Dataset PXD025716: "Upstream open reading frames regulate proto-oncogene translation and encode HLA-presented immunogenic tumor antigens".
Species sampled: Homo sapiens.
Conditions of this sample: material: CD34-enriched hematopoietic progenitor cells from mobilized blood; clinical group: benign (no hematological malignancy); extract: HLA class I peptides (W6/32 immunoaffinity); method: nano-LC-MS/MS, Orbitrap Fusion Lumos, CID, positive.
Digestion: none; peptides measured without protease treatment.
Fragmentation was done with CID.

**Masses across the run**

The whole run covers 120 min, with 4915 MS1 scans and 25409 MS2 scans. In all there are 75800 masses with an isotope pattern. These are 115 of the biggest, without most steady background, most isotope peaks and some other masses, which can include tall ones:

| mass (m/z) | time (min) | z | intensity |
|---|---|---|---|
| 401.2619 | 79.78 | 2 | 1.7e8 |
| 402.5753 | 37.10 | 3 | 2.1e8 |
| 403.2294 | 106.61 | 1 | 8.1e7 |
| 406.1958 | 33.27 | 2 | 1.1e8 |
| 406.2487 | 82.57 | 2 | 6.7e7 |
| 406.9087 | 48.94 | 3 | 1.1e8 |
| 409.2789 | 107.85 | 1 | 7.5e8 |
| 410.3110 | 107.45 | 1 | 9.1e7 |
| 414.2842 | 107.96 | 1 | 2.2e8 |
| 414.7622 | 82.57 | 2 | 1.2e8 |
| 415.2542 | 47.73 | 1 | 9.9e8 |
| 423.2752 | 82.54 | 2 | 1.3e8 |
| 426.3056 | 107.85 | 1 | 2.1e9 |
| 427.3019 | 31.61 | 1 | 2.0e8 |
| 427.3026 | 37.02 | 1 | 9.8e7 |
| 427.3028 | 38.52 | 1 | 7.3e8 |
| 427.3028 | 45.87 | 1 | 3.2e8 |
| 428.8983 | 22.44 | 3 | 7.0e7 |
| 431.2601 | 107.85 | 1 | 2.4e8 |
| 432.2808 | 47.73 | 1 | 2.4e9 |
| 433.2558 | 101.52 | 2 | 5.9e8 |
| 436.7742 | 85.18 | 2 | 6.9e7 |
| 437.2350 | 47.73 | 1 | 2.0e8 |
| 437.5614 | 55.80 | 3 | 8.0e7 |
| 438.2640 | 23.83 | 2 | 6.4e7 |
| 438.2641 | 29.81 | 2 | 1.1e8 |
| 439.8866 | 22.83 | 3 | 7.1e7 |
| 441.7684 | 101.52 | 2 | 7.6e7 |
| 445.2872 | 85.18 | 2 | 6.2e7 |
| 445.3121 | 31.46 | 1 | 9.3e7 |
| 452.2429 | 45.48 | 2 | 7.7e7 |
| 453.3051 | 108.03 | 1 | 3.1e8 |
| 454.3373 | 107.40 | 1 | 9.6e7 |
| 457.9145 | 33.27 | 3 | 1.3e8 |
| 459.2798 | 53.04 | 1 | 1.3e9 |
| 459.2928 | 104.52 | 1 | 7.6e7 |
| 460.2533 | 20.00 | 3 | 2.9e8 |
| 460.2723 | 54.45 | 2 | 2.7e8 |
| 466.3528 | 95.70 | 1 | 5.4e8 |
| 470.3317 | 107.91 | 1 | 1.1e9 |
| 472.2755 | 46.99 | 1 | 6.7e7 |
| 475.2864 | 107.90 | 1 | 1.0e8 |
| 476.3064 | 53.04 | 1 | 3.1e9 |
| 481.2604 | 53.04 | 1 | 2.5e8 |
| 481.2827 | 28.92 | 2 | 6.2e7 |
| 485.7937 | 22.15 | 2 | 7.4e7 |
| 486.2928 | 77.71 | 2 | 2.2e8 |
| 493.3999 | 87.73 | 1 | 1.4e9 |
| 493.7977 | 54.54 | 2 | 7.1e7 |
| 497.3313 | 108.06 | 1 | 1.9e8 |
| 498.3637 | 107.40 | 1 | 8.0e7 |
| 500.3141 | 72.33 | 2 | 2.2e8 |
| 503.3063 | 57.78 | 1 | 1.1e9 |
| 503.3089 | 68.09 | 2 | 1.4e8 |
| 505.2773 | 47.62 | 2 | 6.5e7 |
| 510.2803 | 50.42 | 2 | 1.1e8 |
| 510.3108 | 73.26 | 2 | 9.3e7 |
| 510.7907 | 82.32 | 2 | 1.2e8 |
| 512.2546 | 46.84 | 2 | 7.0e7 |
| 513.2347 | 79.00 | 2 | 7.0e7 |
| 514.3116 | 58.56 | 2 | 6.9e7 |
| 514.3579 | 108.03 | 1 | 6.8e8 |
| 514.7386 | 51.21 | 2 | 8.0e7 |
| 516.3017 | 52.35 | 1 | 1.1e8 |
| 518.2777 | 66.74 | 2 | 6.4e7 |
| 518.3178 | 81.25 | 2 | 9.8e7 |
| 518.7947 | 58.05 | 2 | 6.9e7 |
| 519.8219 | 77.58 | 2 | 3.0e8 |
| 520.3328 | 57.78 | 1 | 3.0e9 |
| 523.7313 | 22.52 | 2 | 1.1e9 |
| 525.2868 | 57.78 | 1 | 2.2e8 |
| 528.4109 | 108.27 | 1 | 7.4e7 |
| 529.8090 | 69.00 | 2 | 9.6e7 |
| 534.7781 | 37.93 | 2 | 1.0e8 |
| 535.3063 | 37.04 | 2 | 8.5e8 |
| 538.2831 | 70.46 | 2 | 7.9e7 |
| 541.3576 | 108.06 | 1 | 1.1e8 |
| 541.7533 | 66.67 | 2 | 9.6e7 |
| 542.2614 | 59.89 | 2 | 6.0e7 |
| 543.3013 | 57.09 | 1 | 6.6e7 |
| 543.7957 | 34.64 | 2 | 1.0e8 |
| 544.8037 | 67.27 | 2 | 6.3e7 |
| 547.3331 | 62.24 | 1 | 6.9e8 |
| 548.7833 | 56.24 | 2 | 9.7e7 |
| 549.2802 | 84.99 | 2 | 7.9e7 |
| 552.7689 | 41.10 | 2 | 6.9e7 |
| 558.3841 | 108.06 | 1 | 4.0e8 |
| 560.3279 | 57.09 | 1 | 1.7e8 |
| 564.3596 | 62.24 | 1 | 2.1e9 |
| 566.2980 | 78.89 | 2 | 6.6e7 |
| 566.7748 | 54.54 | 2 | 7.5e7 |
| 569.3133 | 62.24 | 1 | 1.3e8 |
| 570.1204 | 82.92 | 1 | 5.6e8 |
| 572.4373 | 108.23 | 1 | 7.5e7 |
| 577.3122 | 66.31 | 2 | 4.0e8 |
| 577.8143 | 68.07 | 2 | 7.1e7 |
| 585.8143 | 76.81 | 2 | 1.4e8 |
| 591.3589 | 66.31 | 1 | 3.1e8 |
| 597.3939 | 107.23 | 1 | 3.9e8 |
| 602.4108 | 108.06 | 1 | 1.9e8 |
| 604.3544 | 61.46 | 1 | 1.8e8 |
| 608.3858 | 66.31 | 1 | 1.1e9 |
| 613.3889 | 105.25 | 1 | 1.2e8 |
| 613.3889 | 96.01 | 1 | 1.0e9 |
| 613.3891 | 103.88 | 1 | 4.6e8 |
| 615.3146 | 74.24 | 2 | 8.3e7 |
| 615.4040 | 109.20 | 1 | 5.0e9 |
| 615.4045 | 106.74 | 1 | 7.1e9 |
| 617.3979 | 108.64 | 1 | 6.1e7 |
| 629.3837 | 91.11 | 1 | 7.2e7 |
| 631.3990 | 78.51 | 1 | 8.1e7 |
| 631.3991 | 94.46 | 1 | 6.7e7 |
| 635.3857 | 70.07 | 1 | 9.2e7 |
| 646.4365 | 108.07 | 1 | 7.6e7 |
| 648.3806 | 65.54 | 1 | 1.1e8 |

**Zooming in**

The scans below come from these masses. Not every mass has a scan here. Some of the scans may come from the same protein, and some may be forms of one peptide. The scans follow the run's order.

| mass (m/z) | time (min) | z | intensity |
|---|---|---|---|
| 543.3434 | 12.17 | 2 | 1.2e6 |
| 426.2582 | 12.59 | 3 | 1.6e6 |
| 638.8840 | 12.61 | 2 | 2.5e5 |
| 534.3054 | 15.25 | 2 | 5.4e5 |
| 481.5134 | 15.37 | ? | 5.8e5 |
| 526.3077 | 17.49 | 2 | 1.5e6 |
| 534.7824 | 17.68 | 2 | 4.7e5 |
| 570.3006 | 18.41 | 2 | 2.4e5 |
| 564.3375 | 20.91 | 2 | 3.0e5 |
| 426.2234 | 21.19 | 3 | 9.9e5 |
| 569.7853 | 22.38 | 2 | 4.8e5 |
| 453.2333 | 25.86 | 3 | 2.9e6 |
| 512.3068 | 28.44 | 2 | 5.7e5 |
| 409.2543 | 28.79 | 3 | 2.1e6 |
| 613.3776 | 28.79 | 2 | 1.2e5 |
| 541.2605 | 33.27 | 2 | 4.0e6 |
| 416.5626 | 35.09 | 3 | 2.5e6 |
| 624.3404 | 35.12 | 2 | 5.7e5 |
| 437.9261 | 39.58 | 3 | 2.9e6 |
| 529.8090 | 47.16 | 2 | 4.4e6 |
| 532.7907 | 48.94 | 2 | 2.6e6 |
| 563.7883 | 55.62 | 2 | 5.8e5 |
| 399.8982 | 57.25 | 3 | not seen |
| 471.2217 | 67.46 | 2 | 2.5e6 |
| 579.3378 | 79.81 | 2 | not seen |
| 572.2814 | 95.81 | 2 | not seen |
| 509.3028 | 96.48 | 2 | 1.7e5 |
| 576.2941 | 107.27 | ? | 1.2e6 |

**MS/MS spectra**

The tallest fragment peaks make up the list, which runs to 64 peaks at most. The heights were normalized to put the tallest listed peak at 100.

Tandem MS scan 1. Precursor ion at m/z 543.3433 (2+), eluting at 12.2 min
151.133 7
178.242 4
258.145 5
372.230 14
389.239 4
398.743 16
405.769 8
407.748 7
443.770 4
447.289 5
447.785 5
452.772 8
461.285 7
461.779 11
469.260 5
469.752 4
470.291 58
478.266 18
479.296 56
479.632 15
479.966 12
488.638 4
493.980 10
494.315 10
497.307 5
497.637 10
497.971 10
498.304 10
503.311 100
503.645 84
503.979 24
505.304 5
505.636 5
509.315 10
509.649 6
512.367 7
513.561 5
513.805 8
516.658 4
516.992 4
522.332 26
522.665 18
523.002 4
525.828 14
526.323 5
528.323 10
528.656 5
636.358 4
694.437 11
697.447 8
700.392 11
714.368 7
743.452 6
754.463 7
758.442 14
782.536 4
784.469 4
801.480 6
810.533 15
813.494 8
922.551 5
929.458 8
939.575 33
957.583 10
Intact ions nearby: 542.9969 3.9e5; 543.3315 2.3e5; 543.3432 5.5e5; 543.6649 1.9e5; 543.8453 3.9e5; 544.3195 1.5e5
Fragment assignments: 389.239 [y3] | 801.480 [y7] | 957.583 [y8] | 479.296 [y8²⁺] | 512.367 [b4] | 697.447 [b6] | 810.533 [b7] | 405.769 [b7²⁺] | 939.575 [b8] | 470.291 [b8²⁺] | 258.145 [y2-H2O] | 922.551 [b8-NH3] | 461.285 [b8-H2O²⁺] | 461.779 [b8-NH3²⁺] | 782.536 [a7]
Ranking:
#1 KRVKANLEK (firm, 99%)
Source protein: Myosin-9 (MYH9, P35579)

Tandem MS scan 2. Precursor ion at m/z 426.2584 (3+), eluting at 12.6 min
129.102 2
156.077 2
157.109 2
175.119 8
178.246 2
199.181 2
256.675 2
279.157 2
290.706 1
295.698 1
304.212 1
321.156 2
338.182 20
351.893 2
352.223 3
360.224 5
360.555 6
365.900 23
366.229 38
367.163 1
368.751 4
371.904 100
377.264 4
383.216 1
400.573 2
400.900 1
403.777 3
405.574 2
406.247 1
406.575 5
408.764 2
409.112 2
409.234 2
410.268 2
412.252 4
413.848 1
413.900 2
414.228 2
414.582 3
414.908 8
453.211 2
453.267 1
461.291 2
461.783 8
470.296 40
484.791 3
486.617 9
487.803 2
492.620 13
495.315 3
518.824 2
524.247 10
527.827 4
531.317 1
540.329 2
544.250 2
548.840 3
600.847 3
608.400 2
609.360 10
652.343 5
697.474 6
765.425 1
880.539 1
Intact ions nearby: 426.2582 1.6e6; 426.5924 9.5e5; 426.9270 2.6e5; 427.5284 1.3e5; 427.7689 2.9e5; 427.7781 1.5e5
Fragment assignments: 338.182 [y2] | 453.211 [y3] | 524.247 [y4] | 652.343 [y5] | 765.425 [y6] | 383.216 [y6²⁺] | 157.109 [b2²⁺] | 256.675 [b4²⁺] | 377.264 [b6²⁺] | 470.296 [b8²⁺] | 321.156 [y2-NH3] | 495.315 [b4-NH3] | 608.400 [b5-NH3] | 304.212 [b5-H2O²⁺] | 368.751 [b6-NH3²⁺] | 403.777 [b7-H2O²⁺] | 461.291 [b8-H2O²⁺] | 461.783 [b8-NH3²⁺]
Ranking:
#1 RRAKLKADRY (firm, 99%)
Source protein: Protein FRG1 (FRG1, Q14331)

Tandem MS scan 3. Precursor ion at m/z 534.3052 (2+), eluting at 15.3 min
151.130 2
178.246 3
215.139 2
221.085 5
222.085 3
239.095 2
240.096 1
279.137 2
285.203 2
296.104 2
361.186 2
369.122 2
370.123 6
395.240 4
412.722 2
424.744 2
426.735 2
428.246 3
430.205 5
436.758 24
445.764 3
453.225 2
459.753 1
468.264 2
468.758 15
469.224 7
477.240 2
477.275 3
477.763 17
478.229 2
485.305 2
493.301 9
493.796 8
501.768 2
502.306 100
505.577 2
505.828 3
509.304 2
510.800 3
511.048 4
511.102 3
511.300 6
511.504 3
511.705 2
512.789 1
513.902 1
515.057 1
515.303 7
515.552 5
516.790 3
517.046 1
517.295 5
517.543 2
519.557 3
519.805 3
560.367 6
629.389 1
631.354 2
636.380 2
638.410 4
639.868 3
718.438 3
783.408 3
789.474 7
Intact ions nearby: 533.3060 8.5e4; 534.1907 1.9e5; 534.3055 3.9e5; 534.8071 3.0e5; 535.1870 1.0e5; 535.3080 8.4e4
Fragment assignments: 279.137 [y2] | 783.408 [y7] | 285.203 [b2] | 560.367 [b4] | 718.438 [b6] | 789.474 [b7] | 395.240 [b7²⁺] | 468.758 [b8²⁺] | 215.139 [y2-CH4SO] | 629.389 [b5-H2O] | 459.753 [b8-H2O²⁺] | 502.306 [precursor-CH4SO²⁺]
Ranking:
#1 KRFKSAAM(ox)L (good, 90%)
Source protein: Sterol O-acyltransferase 1 (SOAT1, P35610)

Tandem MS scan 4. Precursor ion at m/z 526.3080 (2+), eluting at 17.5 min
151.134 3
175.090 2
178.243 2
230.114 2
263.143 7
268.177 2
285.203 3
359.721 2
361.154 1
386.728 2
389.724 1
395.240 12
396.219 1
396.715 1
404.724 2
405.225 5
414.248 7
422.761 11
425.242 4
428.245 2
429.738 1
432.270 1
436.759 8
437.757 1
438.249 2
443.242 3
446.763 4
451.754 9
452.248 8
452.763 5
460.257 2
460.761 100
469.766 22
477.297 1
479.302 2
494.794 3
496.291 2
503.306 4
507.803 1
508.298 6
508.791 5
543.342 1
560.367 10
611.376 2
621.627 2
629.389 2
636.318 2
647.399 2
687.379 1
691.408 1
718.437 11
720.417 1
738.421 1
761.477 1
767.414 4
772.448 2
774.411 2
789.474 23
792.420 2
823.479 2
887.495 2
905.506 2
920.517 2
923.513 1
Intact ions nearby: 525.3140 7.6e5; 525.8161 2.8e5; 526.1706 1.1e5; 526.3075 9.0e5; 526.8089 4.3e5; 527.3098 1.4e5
Compared with scan 3, the neutral mass is about 15.99 Da lighter. Recurring here: scan 3's b2, b4, b6, b7 and b7²⁺. Shifted by that mass, divided by the ion's charge: that scan's b8²⁺ to 460.761, y2 to 263.143, y7 to 767.414.
Fragment assignments: 263.143 [y2] | 767.414 [y7] | 923.513 [y8] | 285.203 [b2] | 432.270 [b3] | 560.367 [b4] | 647.399 [b5] | 718.437 [b6] | 359.721 [b6²⁺] | 789.474 [b7] | 395.240 [b7²⁺] | 920.517 [b8] | 460.761 [b8²⁺] | 905.506 [y8-H2O] | 268.177 [b2-NH3] | 543.342 [b4-NH3] | 629.389 [b5-H2O] | 772.448 [b7-NH3] | 386.728 [b7-NH3²⁺] | 451.754 [b8-H2O²⁺] | 452.248 [b8-NH3²⁺] | 761.477 [a7] | 230.114 [int SAA] | 361.154 [int SAAM]
Ranking:
#1 KRFKSAAML (firm, 99%)
Source protein: Sterol O-acyltransferase 1 (SOAT1, P35610)

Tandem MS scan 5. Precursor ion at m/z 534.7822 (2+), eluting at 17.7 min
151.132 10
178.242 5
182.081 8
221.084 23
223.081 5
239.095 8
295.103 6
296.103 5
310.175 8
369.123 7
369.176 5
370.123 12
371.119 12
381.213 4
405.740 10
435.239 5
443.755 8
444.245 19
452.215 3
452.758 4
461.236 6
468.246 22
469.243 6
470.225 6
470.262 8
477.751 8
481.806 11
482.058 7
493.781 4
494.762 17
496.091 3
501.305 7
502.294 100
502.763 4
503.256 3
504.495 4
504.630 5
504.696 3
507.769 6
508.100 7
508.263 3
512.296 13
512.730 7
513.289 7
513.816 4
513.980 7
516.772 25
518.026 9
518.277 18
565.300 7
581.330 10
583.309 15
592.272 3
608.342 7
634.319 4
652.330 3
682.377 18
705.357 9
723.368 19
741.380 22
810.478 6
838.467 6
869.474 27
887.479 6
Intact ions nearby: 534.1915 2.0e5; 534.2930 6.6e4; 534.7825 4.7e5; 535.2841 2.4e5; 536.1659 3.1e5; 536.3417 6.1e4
Fragment assignments: 182.081 [y1] | 310.175 [y2] | 381.213 [y3] | 468.246 [y4] | 581.330 [y5] | 682.377 [y6] | 810.478 [y7] | 405.740 [y7²⁺] | 470.262 [y8²⁺] | 887.479 [b8] | 444.245 [b8²⁺] | 369.176 [b3-H2O] | 470.225 [b4-H2O] | 583.309 [b5-H2O] | 741.380 [b7-H2O] | 869.474 [b8-H2O] | 435.239 [b8-H2O²⁺]
Ranking:
#1 EEKTISAKY (firm, 99%)
Source protein: Myosin-9 (MYH9, P35579)

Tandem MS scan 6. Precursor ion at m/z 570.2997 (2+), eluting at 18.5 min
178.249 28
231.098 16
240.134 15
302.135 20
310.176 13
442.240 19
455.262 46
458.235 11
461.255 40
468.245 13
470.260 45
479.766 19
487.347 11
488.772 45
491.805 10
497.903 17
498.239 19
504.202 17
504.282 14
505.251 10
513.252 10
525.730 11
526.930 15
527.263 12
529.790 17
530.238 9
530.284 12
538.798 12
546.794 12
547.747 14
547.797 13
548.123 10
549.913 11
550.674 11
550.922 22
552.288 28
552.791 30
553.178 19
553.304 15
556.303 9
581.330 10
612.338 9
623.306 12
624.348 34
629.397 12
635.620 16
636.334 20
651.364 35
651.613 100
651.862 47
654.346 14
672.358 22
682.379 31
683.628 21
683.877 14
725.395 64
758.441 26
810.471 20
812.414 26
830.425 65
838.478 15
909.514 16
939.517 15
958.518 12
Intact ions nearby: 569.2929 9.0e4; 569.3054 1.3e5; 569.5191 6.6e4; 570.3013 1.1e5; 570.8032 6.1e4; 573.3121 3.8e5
Against scan 5, the neutral mass is about 71.04 Da heavier. Shared peaks include that scan's y2, y4, y5, y6, y7 and y8²⁺. Moved by the same mass, divided by the ion's charge: that scan's b8 to 958.518 (b9 here), b8²⁺ to 479.766 (b9²⁺ here).
Fragment assignments: 310.176 [y2] | 468.245 [y4] | 581.330 [y5] | 682.379 [y6] | 810.471 [y7] | 939.517 [y8] | 470.260 [y8²⁺] | 672.358 [b6] | 830.425 [b8] | 958.518 [b9] | 479.766 [b9²⁺] | 461.255 [y8-H2O²⁺] | 654.346 [b6-H2O] | 812.414 [b8-H2O] | 302.135 [a3]
Ranking:
#1 AEEKTISAKY (firm, 99%)
Source protein: Myosin-9 (MYH9, P35579)

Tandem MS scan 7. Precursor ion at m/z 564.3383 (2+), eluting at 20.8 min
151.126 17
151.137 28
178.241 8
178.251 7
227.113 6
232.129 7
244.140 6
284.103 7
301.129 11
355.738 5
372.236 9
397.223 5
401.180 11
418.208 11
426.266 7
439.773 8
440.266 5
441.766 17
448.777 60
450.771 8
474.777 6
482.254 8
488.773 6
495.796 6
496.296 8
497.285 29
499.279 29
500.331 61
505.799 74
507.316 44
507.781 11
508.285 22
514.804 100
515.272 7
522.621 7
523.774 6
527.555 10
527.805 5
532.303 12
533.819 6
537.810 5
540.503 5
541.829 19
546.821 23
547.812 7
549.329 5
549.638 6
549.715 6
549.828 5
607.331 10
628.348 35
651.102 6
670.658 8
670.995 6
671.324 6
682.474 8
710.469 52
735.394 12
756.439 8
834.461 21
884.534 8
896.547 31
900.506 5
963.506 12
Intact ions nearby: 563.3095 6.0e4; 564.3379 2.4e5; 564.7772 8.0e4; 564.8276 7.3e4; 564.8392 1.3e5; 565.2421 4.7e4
Fragment assignments: 232.129 [y2] | 418.208 [y3] | 628.348 [y5] | 756.439 [y6] | 884.534 [y7] | 244.140 [b2] | 372.236 [b3] | 500.331 [b4] | 710.469 [b6] | 355.738 [b6²⁺] | 896.547 [b7] | 448.777 [b7²⁺] | 505.799 [b8²⁺] | 401.180 [y3-NH3] | 227.113 [b2-NH3] | 439.773 [b7-H2O²⁺] | 440.266 [b7-NH3²⁺] | 497.285 [b8-NH3²⁺] | 682.474 [a6] | 301.129 [int WN] | 397.223 [int PIW]
Ranking:
#1 SRKKPIWNV (firm, 99%)
Source protein: Sterol O-acyltransferase 1 (SOAT1, P35610)

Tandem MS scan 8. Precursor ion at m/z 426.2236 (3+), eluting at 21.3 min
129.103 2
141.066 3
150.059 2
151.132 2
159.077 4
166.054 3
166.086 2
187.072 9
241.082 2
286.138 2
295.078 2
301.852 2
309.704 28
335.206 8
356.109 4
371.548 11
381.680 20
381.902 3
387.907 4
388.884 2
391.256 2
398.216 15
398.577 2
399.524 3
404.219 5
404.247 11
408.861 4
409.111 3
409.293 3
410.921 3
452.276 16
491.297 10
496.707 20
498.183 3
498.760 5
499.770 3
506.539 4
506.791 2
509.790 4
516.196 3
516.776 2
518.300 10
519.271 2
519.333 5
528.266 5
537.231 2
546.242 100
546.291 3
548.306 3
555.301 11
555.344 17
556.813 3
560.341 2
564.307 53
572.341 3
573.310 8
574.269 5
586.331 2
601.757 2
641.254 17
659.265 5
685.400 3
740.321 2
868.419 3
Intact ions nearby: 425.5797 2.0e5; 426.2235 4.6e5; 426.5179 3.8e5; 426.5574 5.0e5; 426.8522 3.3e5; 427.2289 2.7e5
Fragment assignments: 150.059 [y1] | 519.333 [y4] | 309.704 [y5²⁺] | 452.276 [y7²⁺] | 301.852 [y7³⁺] | 509.790 [y8²⁺] | 659.265 [b5] | 564.307 [b9²⁺] | 241.082 [b2-H2O] | 356.109 [b3-H2O] | 641.254 [b5-H2O] | 740.321 [b6-H2O] | 868.419 [b7-H2O] | 498.760 [b8-H2O²⁺] | 555.301 [b9-H2O²⁺]
Ranking:
#1 EEDREVKKLM (firm, 99%)
Source protein: Ras association domain-containing protein 2 (RASSF2, P50749)

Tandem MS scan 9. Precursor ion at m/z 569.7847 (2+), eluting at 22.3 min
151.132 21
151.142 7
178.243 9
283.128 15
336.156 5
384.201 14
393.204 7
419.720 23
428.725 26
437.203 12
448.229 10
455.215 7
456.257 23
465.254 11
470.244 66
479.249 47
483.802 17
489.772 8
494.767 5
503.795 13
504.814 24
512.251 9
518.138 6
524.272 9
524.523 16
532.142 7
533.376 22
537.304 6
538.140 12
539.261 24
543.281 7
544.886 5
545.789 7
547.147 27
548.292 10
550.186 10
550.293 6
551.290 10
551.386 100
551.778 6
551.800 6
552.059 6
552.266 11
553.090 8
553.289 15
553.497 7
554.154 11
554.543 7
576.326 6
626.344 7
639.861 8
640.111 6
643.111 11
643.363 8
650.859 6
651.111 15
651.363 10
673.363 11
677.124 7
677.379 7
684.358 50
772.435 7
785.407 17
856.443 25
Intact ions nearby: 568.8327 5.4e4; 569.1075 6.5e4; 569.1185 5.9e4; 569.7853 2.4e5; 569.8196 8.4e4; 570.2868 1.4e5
Fragment assignments: 283.128 [y2] | 455.215 [y4] | 684.358 [b5] | 785.407 [b6] | 393.204 [b6²⁺] | 856.443 [b7] | 428.725 [b7²⁺] | 479.249 [b8²⁺] | 336.156 [y3-H2O] | 437.203 [y4-H2O] | 550.293 [y5-H2O] | 384.201 [b6-H2O²⁺] | 419.720 [b7-H2O²⁺] | 470.244 [b8-H2O²⁺]
Ranking:
#1 RYNHITATY (good, 95%)
Source protein: SNF-related serine/threonine-protein kinase (SNRK, Q9NRH2)

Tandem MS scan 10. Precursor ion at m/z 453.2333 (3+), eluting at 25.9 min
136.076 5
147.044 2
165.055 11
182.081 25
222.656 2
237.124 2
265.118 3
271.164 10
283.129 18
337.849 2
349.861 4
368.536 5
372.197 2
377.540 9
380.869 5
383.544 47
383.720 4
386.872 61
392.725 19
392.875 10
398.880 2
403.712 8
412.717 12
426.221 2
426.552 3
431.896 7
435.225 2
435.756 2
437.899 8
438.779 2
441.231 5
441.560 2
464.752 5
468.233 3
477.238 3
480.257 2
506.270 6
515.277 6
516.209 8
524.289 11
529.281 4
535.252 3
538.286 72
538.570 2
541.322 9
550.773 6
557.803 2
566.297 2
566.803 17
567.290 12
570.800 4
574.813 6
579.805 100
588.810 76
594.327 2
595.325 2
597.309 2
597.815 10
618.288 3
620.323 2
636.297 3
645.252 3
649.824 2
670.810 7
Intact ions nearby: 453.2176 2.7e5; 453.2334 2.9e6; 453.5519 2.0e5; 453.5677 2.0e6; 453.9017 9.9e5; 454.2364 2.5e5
Fragment assignments: 182.081 [y1] | 283.129 [y2] | 541.322 [b4] | 271.164 [b4²⁺] | 392.725 [b6²⁺] | 464.752 [b8²⁺] | 538.286 [b9²⁺] | 588.810 [b10²⁺] | 265.118 [y2-H2O] | 524.289 [b4-NH3] | 383.720 [b6-H2O²⁺] | 529.281 [b9-H2O²⁺] | 579.805 [b10-H2O²⁺] | 136.076 [Imm-Y]
Ranking:
#1 RRLDKDSGFTY (firm, 99%)
Source protein: SNF-related serine/threonine-protein kinase (SNRK, Q9NRH2)

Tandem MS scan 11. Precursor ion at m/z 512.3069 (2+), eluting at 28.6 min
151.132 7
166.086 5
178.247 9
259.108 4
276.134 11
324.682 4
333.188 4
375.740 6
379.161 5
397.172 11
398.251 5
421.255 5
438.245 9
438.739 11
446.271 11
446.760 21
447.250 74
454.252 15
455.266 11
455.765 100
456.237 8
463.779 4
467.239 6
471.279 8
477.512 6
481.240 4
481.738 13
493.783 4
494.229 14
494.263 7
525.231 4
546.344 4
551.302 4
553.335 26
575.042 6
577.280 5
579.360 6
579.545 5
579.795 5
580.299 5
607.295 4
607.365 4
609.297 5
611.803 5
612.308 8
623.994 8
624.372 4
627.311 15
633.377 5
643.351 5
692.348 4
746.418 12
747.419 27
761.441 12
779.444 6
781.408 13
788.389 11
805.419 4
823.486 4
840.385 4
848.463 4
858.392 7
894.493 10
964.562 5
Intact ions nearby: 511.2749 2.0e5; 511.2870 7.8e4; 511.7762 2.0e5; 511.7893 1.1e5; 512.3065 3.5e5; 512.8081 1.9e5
Fragment assignments: 553.335 [y5] | 624.372 [y6] | 471.279 [b4] | 446.760 [b8²⁺] | 454.252 [b4-NH3] | 551.302 [b5-NH3] | 324.682 [b6-NH3²⁺] | 761.441 [b7-NH3] | 438.245 [b8-NH3²⁺]
Ranking:
#1 RRSAPPLNL (good, 90%)
Source protein: Transcriptional adapter 2-alpha (TADA2A, O75478)

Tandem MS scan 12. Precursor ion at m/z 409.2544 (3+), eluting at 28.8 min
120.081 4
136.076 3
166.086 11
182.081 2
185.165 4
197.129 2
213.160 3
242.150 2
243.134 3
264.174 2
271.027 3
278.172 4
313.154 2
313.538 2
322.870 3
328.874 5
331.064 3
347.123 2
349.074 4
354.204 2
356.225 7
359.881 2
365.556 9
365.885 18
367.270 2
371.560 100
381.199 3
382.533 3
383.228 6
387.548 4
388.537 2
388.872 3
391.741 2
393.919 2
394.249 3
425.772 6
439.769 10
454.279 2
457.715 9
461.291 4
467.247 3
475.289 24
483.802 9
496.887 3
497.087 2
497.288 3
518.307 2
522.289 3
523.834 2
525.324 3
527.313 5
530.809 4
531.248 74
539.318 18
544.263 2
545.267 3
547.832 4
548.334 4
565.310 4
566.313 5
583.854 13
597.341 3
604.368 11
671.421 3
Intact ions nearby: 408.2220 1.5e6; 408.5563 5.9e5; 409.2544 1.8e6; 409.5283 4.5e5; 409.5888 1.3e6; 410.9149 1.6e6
Fragment assignments: 671.421 [y6] | 278.172 [b4²⁺] | 391.741 [b6²⁺] | 483.802 [b8²⁺] | 547.832 [b9²⁺] | 242.150 [y2-H2O] | 243.134 [y2-NH3] | 383.228 [b6-NH3²⁺] | 439.769 [b7-NH3²⁺] | 475.289 [b8-NH3²⁺] | 539.318 [b9-NH3²⁺] | 548.334 [b9²⁺+i]
Ranking:
#1 RRLEARIAQL (good, 90%)
Source protein: Myosin-9 (MYH9, P35579) (or a close relative)

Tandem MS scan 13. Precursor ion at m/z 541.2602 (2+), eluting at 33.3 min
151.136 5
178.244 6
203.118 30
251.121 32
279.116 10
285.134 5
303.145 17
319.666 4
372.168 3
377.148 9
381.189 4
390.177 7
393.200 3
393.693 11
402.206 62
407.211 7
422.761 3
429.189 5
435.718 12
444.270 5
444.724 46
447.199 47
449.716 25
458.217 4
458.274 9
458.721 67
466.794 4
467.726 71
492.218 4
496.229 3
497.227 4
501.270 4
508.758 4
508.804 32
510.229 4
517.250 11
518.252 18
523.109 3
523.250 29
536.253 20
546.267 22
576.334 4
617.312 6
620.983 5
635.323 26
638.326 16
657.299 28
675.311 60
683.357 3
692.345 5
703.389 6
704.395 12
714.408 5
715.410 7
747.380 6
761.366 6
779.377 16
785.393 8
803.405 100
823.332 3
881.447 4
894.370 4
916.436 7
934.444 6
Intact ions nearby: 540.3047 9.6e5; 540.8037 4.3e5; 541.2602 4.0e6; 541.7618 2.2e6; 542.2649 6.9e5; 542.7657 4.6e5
Fragment assignments: 303.145 [y2] | 390.177 [y3] | 447.199 [y4] | 546.267 [y5] | 675.311 [y6] | 803.405 [y7] | 402.206 [y7²⁺] | 934.444 [y8] | 467.726 [y8²⁺] | 279.116 [b2] | 407.211 [b3] | 536.253 [b4] | 635.323 [b5] | 692.345 [b6] | 779.377 [b7] | 916.436 [b8] | 458.721 [b8²⁺] | 285.134 [y2-H2O] | 372.168 [y3-H2O] | 429.189 [y4-H2O] | 657.299 [y6-H2O] | 785.393 [y7-H2O] | 393.200 [y7-H2O²⁺] | 393.693 [y7-NH3²⁺] | 617.312 [b5-H2O] | 761.366 [b7-H2O] | 381.189 [b7-H2O²⁺] | 449.716 [b8-H2O²⁺] | 251.121 [a2]
Ranking:
#1 FMKEVGSHF (firm, 99%)
Source protein: Sterol O-acyltransferase 1 (SOAT1, P35610)

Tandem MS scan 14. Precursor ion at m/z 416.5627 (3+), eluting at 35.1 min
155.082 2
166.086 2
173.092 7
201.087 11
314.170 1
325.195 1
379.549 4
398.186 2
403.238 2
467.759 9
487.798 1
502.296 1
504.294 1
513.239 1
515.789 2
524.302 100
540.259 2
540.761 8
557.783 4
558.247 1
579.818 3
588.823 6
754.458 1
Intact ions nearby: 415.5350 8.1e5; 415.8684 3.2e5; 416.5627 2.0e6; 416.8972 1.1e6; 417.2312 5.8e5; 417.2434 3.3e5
Fragment assignments: 166.086 [y1] | 403.238 [y6²⁺] | 467.759 [y7²⁺] | 524.302 [y8²⁺] | 588.823 [y9²⁺] | 201.087 [b2] | 314.170 [b3] | 515.789 [y8-NH3²⁺] | 579.818 [y9-H2O²⁺] | 173.092 [a2]
Ranking:
#1 AELERLNKQF (firm, 99%)
Source protein: Myosin-9 (MYH9, P35579)

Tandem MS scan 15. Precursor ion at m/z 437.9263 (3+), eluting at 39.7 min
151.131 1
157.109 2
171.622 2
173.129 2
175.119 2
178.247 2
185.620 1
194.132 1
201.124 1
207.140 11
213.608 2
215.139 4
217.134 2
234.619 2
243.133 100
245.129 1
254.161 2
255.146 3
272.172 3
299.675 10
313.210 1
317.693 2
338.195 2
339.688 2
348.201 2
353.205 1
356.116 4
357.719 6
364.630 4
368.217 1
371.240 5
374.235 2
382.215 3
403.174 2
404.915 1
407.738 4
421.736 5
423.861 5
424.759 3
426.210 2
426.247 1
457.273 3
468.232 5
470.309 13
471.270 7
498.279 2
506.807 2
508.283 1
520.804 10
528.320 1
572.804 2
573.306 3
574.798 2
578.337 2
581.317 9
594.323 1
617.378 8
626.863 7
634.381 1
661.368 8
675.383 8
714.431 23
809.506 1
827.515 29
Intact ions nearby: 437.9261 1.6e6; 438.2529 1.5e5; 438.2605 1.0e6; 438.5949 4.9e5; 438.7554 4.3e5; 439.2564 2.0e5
Fragment assignments: 175.119 [y1] | 272.172 [y2] | 371.240 [y3] | 470.309 [y4] | 617.378 [y5] | 714.431 [y6] | 357.719 [y6²⁺] | 827.515 [y7] | 578.337 [y10²⁺] | 313.210 [b2] | 157.109 [b2²⁺] | 185.620 [b3²⁺] | 243.133 [b4²⁺] | 299.675 [b5²⁺] | 348.201 [b6²⁺] | 421.736 [b7²⁺] | 471.270 [b8²⁺] | 520.804 [b9²⁺] | 254.161 [y2-H2O] | 255.146 [y2-NH3] | 353.205 [b3-NH3] | 468.232 [b4-NH3] | 234.619 [b4-NH3²⁺] | 581.317 [b5-NH3] | 339.688 [b6-NH3²⁺] | 217.134 [int PF-CO] | 245.129 [int PF]
Ranking:
#1 RRGDLPFVVPR (firm, 99%)
Source protein: Myosin-9 (MYH9, P35579)

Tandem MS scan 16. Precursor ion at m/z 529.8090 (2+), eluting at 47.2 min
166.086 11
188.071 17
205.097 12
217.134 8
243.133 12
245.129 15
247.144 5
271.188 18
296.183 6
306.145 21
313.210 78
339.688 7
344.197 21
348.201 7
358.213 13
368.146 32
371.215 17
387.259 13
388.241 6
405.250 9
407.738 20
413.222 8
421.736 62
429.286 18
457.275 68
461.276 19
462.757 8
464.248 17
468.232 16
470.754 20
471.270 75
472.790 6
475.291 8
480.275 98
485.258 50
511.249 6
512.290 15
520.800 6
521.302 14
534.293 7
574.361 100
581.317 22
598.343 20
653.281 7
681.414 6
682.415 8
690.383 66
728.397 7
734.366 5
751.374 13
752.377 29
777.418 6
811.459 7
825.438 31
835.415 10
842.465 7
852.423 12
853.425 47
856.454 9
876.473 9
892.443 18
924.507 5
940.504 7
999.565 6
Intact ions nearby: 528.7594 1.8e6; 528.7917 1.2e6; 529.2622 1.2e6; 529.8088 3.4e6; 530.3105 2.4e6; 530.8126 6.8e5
Against scan 15, the neutral mass is about 253.15 Da lighter. The peaks in common include that scan's b2, b4²⁺, b6²⁺, b7²⁺ and b8²⁺. Shifted by that mass: scan 15's y6 to 461.276 (y4 here), y7 to 574.361 (y5 here).
Fragment assignments: 461.276 [y4] | 574.361 [y5] | 313.210 [b2] | 485.258 [b4] | 243.133 [b4²⁺] | 598.343 [b5] | 348.201 [b6²⁺] | 842.465 [b7] | 421.736 [b7²⁺] | 471.270 [b8²⁺] | 728.397 [y7-H2O] | 296.183 [b2-NH3] | 468.232 [b4-NH3] | 581.317 [b5-NH3] | 339.688 [b6-NH3²⁺] | 825.438 [b7-NH3] | 413.222 [b7-NH3²⁺] | 924.507 [b8-NH3] | 462.757 [b8-NH3²⁺] | 520.800 [precursor-H2O²⁺] | 217.134 [int PF-CO] | 245.129 [int PF] | 247.144 [int FV] | 344.197 [int PFV] | 358.213 [int LPF]
Ranking:
#1 RRGDLPFVV (firm, 99%)
Source protein: Myosin-9 (MYH9, P35579)

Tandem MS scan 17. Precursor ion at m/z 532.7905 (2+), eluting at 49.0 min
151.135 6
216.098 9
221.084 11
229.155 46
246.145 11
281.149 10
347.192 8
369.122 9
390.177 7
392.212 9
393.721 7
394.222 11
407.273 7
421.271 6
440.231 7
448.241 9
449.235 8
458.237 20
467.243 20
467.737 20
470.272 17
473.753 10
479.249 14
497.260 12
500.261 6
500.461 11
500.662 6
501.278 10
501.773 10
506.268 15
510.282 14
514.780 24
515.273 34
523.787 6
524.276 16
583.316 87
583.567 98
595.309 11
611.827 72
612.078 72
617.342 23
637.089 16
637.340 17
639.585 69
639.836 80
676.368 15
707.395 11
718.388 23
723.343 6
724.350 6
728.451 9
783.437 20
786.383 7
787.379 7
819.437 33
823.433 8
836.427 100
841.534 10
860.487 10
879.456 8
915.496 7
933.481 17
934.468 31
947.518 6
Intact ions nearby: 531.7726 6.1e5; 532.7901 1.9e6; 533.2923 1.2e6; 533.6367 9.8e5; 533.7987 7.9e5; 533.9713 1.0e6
Fragment assignments: 246.145 [y2] | 347.192 [y3] | 448.241 [y4] | 595.309 [y5] | 724.350 [y6] | 470.272 [b4] | 617.342 [b5] | 718.388 [b6] | 819.437 [b7] | 933.481 [b8] | 467.243 [b8²⁺] | 458.237 [b8-H2O²⁺] | 523.787 [precursor-H2O²⁺] | 524.276 [precursor-NH3²⁺]
Ranking:
#1 RIAEFTTNL (firm, 99%)
Source protein: Myosin-9 (MYH9, P35579)

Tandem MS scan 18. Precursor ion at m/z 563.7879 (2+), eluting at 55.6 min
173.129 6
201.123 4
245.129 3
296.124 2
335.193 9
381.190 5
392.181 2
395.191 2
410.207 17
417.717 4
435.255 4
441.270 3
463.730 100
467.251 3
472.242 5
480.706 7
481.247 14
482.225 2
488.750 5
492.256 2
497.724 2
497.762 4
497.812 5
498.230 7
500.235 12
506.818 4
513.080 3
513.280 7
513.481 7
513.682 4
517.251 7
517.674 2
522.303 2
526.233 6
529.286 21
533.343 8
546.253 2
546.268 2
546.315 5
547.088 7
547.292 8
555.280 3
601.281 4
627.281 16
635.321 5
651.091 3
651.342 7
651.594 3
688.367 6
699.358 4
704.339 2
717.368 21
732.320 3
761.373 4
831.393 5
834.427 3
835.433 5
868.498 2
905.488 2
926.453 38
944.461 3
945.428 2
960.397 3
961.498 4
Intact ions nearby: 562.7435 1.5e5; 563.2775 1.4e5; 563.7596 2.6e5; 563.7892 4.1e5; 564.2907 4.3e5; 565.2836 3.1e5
Fragment assignments: 410.207 [y3] | 635.321 [y5] | 926.453 [y8] | 463.730 [y8²⁺] | 201.123 [b2] | 492.256 [b5] | 717.368 [b7] | 961.498 [b9] | 481.247 [b9²⁺] | 699.358 [b7-H2O] | 944.461 [b9-NH3] | 472.242 [b9-H2O²⁺] | 173.129 [a2] | 555.280 [precursor-NH3²⁺] | 245.129 [int PF] | 517.251 [int PGHPQ]
Ranking:
#1 SLPGHPQPFF (good, 90%)
Source protein: WD repeat- and FYVE domain-containing protein 4 (WDFY4, Q6ZS81)

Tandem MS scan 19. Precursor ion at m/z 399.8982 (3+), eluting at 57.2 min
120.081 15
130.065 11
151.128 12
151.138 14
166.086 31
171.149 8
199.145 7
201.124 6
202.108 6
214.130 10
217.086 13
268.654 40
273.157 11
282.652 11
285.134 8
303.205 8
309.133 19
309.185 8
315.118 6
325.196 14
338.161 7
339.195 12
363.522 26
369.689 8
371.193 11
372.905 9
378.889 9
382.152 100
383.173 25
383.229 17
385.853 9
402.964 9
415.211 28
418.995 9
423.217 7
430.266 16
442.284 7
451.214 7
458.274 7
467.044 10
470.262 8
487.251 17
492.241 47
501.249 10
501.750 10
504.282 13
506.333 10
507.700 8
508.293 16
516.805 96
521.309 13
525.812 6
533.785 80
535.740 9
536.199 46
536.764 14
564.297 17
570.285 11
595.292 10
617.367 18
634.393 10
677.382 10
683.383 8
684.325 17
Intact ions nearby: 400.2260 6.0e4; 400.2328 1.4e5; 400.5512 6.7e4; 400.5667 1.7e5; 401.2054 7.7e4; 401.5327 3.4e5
Fragment assignments: 166.086 [y1] | 521.309 [y4] | 634.393 [y5] | 451.214 [b3] | 564.297 [b4] | 282.652 [b4²⁺] | 677.382 [b5] | 339.195 [b5²⁺] | 516.805 [b8²⁺] | 504.282 [y4-NH3] | 617.367 [y5-NH3] | 309.185 [y5-NH3²⁺] | 508.293 [b8-NH3²⁺] | 423.217 [a3] | 120.081 [Imm-F]
Ranking:
#1 MRYLLKVQF (firm, 99%)
Source protein: Poly [ADP-ribose] polymerase 2 (PARP2, Q9UGN5)

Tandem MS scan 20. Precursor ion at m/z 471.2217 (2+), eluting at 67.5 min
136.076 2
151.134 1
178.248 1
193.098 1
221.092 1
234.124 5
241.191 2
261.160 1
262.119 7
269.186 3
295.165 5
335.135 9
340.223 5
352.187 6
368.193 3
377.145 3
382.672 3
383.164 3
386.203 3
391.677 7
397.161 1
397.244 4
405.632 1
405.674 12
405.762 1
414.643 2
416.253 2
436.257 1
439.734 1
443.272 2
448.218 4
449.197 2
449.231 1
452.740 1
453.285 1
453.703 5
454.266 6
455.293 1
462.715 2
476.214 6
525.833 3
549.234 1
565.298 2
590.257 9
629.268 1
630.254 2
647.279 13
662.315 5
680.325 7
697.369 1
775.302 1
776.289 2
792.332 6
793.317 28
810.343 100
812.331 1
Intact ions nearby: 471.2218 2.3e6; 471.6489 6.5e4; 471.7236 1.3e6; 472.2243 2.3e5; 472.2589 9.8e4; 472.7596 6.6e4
Fragment assignments: 295.165 [y2] | 352.187 [y3] | 565.298 [y5] | 680.325 [y6] | 262.119 [b2] | 377.145 [b3] | 476.214 [b4] | 590.257 [b5] | 647.279 [b6] | 810.343 [b7] | 448.218 [y4-H2O] | 662.315 [y6-H2O] | 629.268 [b6-H2O] | 630.254 [b6-NH3] | 792.332 [b7-H2O] | 793.317 [b7-NH3] | 234.124 [a2] | 193.098 [int GY-CO] | 221.092 [int GY] | 335.135 [int NGY] | 136.076 [Imm-Y]
Ranking:
#1 NFDVNGYI (firm, 99%)
Source protein: Myosin-9 (MYH9, P35579)

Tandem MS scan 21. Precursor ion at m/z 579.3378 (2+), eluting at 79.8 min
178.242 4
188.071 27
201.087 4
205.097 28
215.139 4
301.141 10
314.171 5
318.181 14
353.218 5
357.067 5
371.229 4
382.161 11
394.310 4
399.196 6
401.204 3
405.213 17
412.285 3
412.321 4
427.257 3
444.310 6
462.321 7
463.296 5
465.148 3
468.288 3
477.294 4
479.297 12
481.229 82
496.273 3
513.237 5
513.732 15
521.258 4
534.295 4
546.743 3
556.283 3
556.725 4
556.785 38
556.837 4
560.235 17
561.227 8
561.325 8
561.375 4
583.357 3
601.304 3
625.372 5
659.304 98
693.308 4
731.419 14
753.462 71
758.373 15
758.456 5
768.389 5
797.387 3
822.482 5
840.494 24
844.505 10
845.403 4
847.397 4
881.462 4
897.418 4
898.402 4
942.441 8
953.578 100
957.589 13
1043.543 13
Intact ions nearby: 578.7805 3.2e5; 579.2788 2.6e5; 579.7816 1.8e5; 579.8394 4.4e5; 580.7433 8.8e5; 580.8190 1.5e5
Fragment assignments: 205.097 [y1] | 318.181 [y2] | 405.213 [y3] | 731.419 [y6] | 844.505 [y7] | 957.589 [y8] | 479.297 [y8²⁺] | 201.087 [b2] | 314.171 [b3] | 427.257 [b4] | 583.357 [b5] | 753.462 [b7] | 840.494 [b8] | 953.578 [b9] | 477.294 [b9²⁺] | 822.482 [b8-H2O] | 468.288 [b9-H2O²⁺] | 371.229 [int GLSL]
Ranking:
#1 AELLRGLSLW (firm, 99%)
Source protein: F-box/LRR-repeat protein 5 (FBXL5, Q9UKA1)

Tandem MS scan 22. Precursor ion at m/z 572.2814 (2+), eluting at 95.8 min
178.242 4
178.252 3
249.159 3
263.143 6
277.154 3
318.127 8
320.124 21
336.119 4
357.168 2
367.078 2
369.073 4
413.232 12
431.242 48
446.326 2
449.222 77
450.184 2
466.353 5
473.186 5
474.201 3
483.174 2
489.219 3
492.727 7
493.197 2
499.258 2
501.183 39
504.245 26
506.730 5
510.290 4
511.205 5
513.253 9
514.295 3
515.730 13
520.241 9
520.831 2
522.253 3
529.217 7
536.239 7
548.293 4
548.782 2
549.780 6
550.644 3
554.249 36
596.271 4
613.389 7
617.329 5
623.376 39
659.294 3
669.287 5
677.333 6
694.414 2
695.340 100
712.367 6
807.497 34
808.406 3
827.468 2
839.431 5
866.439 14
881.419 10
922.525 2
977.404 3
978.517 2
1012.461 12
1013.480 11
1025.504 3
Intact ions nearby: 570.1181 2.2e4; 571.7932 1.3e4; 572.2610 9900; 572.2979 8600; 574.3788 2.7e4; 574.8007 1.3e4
Fragment assignments: 263.143 [y2] | 449.222 [y3] | 548.293 [y4] | 808.406 [y6] | 596.271 [b5] | 695.340 [b6] | 881.419 [b7] | 1012.461 [b8] | 677.333 [b6-H2O]
Ranking:
#1 FTSPYVWML (firm, 99%)
Source protein: F-box/LRR-repeat protein 5 (FBXL5, Q9UKA1)

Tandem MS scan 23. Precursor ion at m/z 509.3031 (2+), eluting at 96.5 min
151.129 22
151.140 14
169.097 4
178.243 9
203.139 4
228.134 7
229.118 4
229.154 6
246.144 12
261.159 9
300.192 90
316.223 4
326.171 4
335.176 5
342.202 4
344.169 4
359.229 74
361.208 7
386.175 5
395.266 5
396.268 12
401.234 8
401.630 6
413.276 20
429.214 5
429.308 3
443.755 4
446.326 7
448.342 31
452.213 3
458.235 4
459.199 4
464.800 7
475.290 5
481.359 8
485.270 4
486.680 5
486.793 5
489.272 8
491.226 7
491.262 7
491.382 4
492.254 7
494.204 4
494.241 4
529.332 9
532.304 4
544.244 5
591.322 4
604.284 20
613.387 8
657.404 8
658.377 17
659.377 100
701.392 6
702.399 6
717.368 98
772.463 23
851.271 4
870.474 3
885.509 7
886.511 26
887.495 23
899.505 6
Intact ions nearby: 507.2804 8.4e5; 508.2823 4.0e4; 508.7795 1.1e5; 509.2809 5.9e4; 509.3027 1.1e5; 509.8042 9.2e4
Fragment assignments: 246.144 [y2] | 359.229 [y3] | 529.332 [y5] | 658.377 [y6] | 261.159 [b2] | 489.272 [b4] | 659.377 [b6] | 772.463 [b7] | 886.511 [b8] | 228.134 [y2-H2O] | 229.118 [y2-NH3] | 342.202 [y3-NH3]
Ranking:
#1 FIVEGLLNI (firm, 99%)
Source protein: Ras association domain-containing protein 2 (RASSF2, P50749)

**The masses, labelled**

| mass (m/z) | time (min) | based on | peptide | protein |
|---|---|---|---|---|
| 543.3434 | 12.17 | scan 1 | KRVKANLEK | MYH9 |
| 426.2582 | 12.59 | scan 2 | RRAKLKADRY | FRG1 |
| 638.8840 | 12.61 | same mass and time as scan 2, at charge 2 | RRAKLKADRY | FRG1 |
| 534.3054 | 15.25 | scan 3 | KRFKSAAM(ox)L | SOAT1 |
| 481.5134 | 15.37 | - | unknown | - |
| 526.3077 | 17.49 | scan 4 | KRFKSAAML | SOAT1 |
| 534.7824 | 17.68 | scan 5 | EEKTISAKY | MYH9 |
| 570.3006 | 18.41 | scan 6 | AEEKTISAKY | MYH9 |
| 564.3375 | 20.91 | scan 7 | SRKKPIWNV | SOAT1 |
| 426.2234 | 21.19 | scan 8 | EEDREVKKLM | RASSF2 |
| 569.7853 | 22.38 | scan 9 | RYNHITATY | SNRK |
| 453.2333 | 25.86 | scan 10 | RRLDKDSGFTY | SNRK |
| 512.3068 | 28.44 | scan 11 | RRSAPPLNL | TADA2A |
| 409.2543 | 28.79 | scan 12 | RRLEARIAQL | MYH9 (or a close relative) |
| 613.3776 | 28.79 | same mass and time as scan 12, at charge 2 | RRLEARIAQL | MYH9 (or a close relative) |
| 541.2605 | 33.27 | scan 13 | FMKEVGSHF | SOAT1 |
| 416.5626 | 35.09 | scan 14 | AELERLNKQF | MYH9 |
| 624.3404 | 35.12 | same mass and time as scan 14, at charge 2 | AELERLNKQF | MYH9 |
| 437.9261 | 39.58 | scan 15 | RRGDLPFVVPR | MYH9 |
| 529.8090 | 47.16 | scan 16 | RRGDLPFVV | MYH9 |
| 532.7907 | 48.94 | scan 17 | RIAEFTTNL | MYH9 |
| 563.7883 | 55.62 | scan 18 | SLPGHPQPFF | WDFY4 |
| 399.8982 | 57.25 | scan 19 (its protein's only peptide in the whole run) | MRYLLKVQF | PARP2 (rests on one peptide) |
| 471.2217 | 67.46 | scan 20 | NFDVNGYI | MYH9 |
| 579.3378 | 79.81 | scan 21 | AELLRGLSLW | FBXL5 |
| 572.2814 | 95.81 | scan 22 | FTSPYVWML | FBXL5 |
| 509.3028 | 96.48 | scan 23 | FIVEGLLNI | RASSF2 |
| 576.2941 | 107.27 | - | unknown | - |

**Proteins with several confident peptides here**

- Scans 1, 5, 6, 12, 14, 15, 16, 17 and 20: 9 peptides of Myosin-9 (MYH9, P35579). These scans cover residues 242-249, 1000-1008, 1209-1217, 1451-1460, 1493-1502, 1725-1734 and 1922-1932 of its 1960 residues. 1 of the peptides could also come from a close relative.
- Scans 3, 4, 7 and 13: 3 peptides of Sterol O-acyltransferase 1 (SOAT1, P35610). These scans cover residues 65-73, 442-450 and 493-501 of its 550 residues.
- Scans 8 and 23: 2 peptides of Ras association domain-containing protein 2 (RASSF2, P50749). These scans cover residues 50-58 and 293-302 of its 326 residues.
- Scans 9 and 10: 2 peptides of SNF-related serine/threonine-protein kinase (SNRK, Q9NRH2). These scans cover residues 321-329 and 552-562 of its 765 residues.
- Scans 21 and 22: 2 peptides of F-box/LRR-repeat protein 5 (FBXL5, Q9UKA1). These scans cover residues 165-174 and 474-482 of its 691 residues.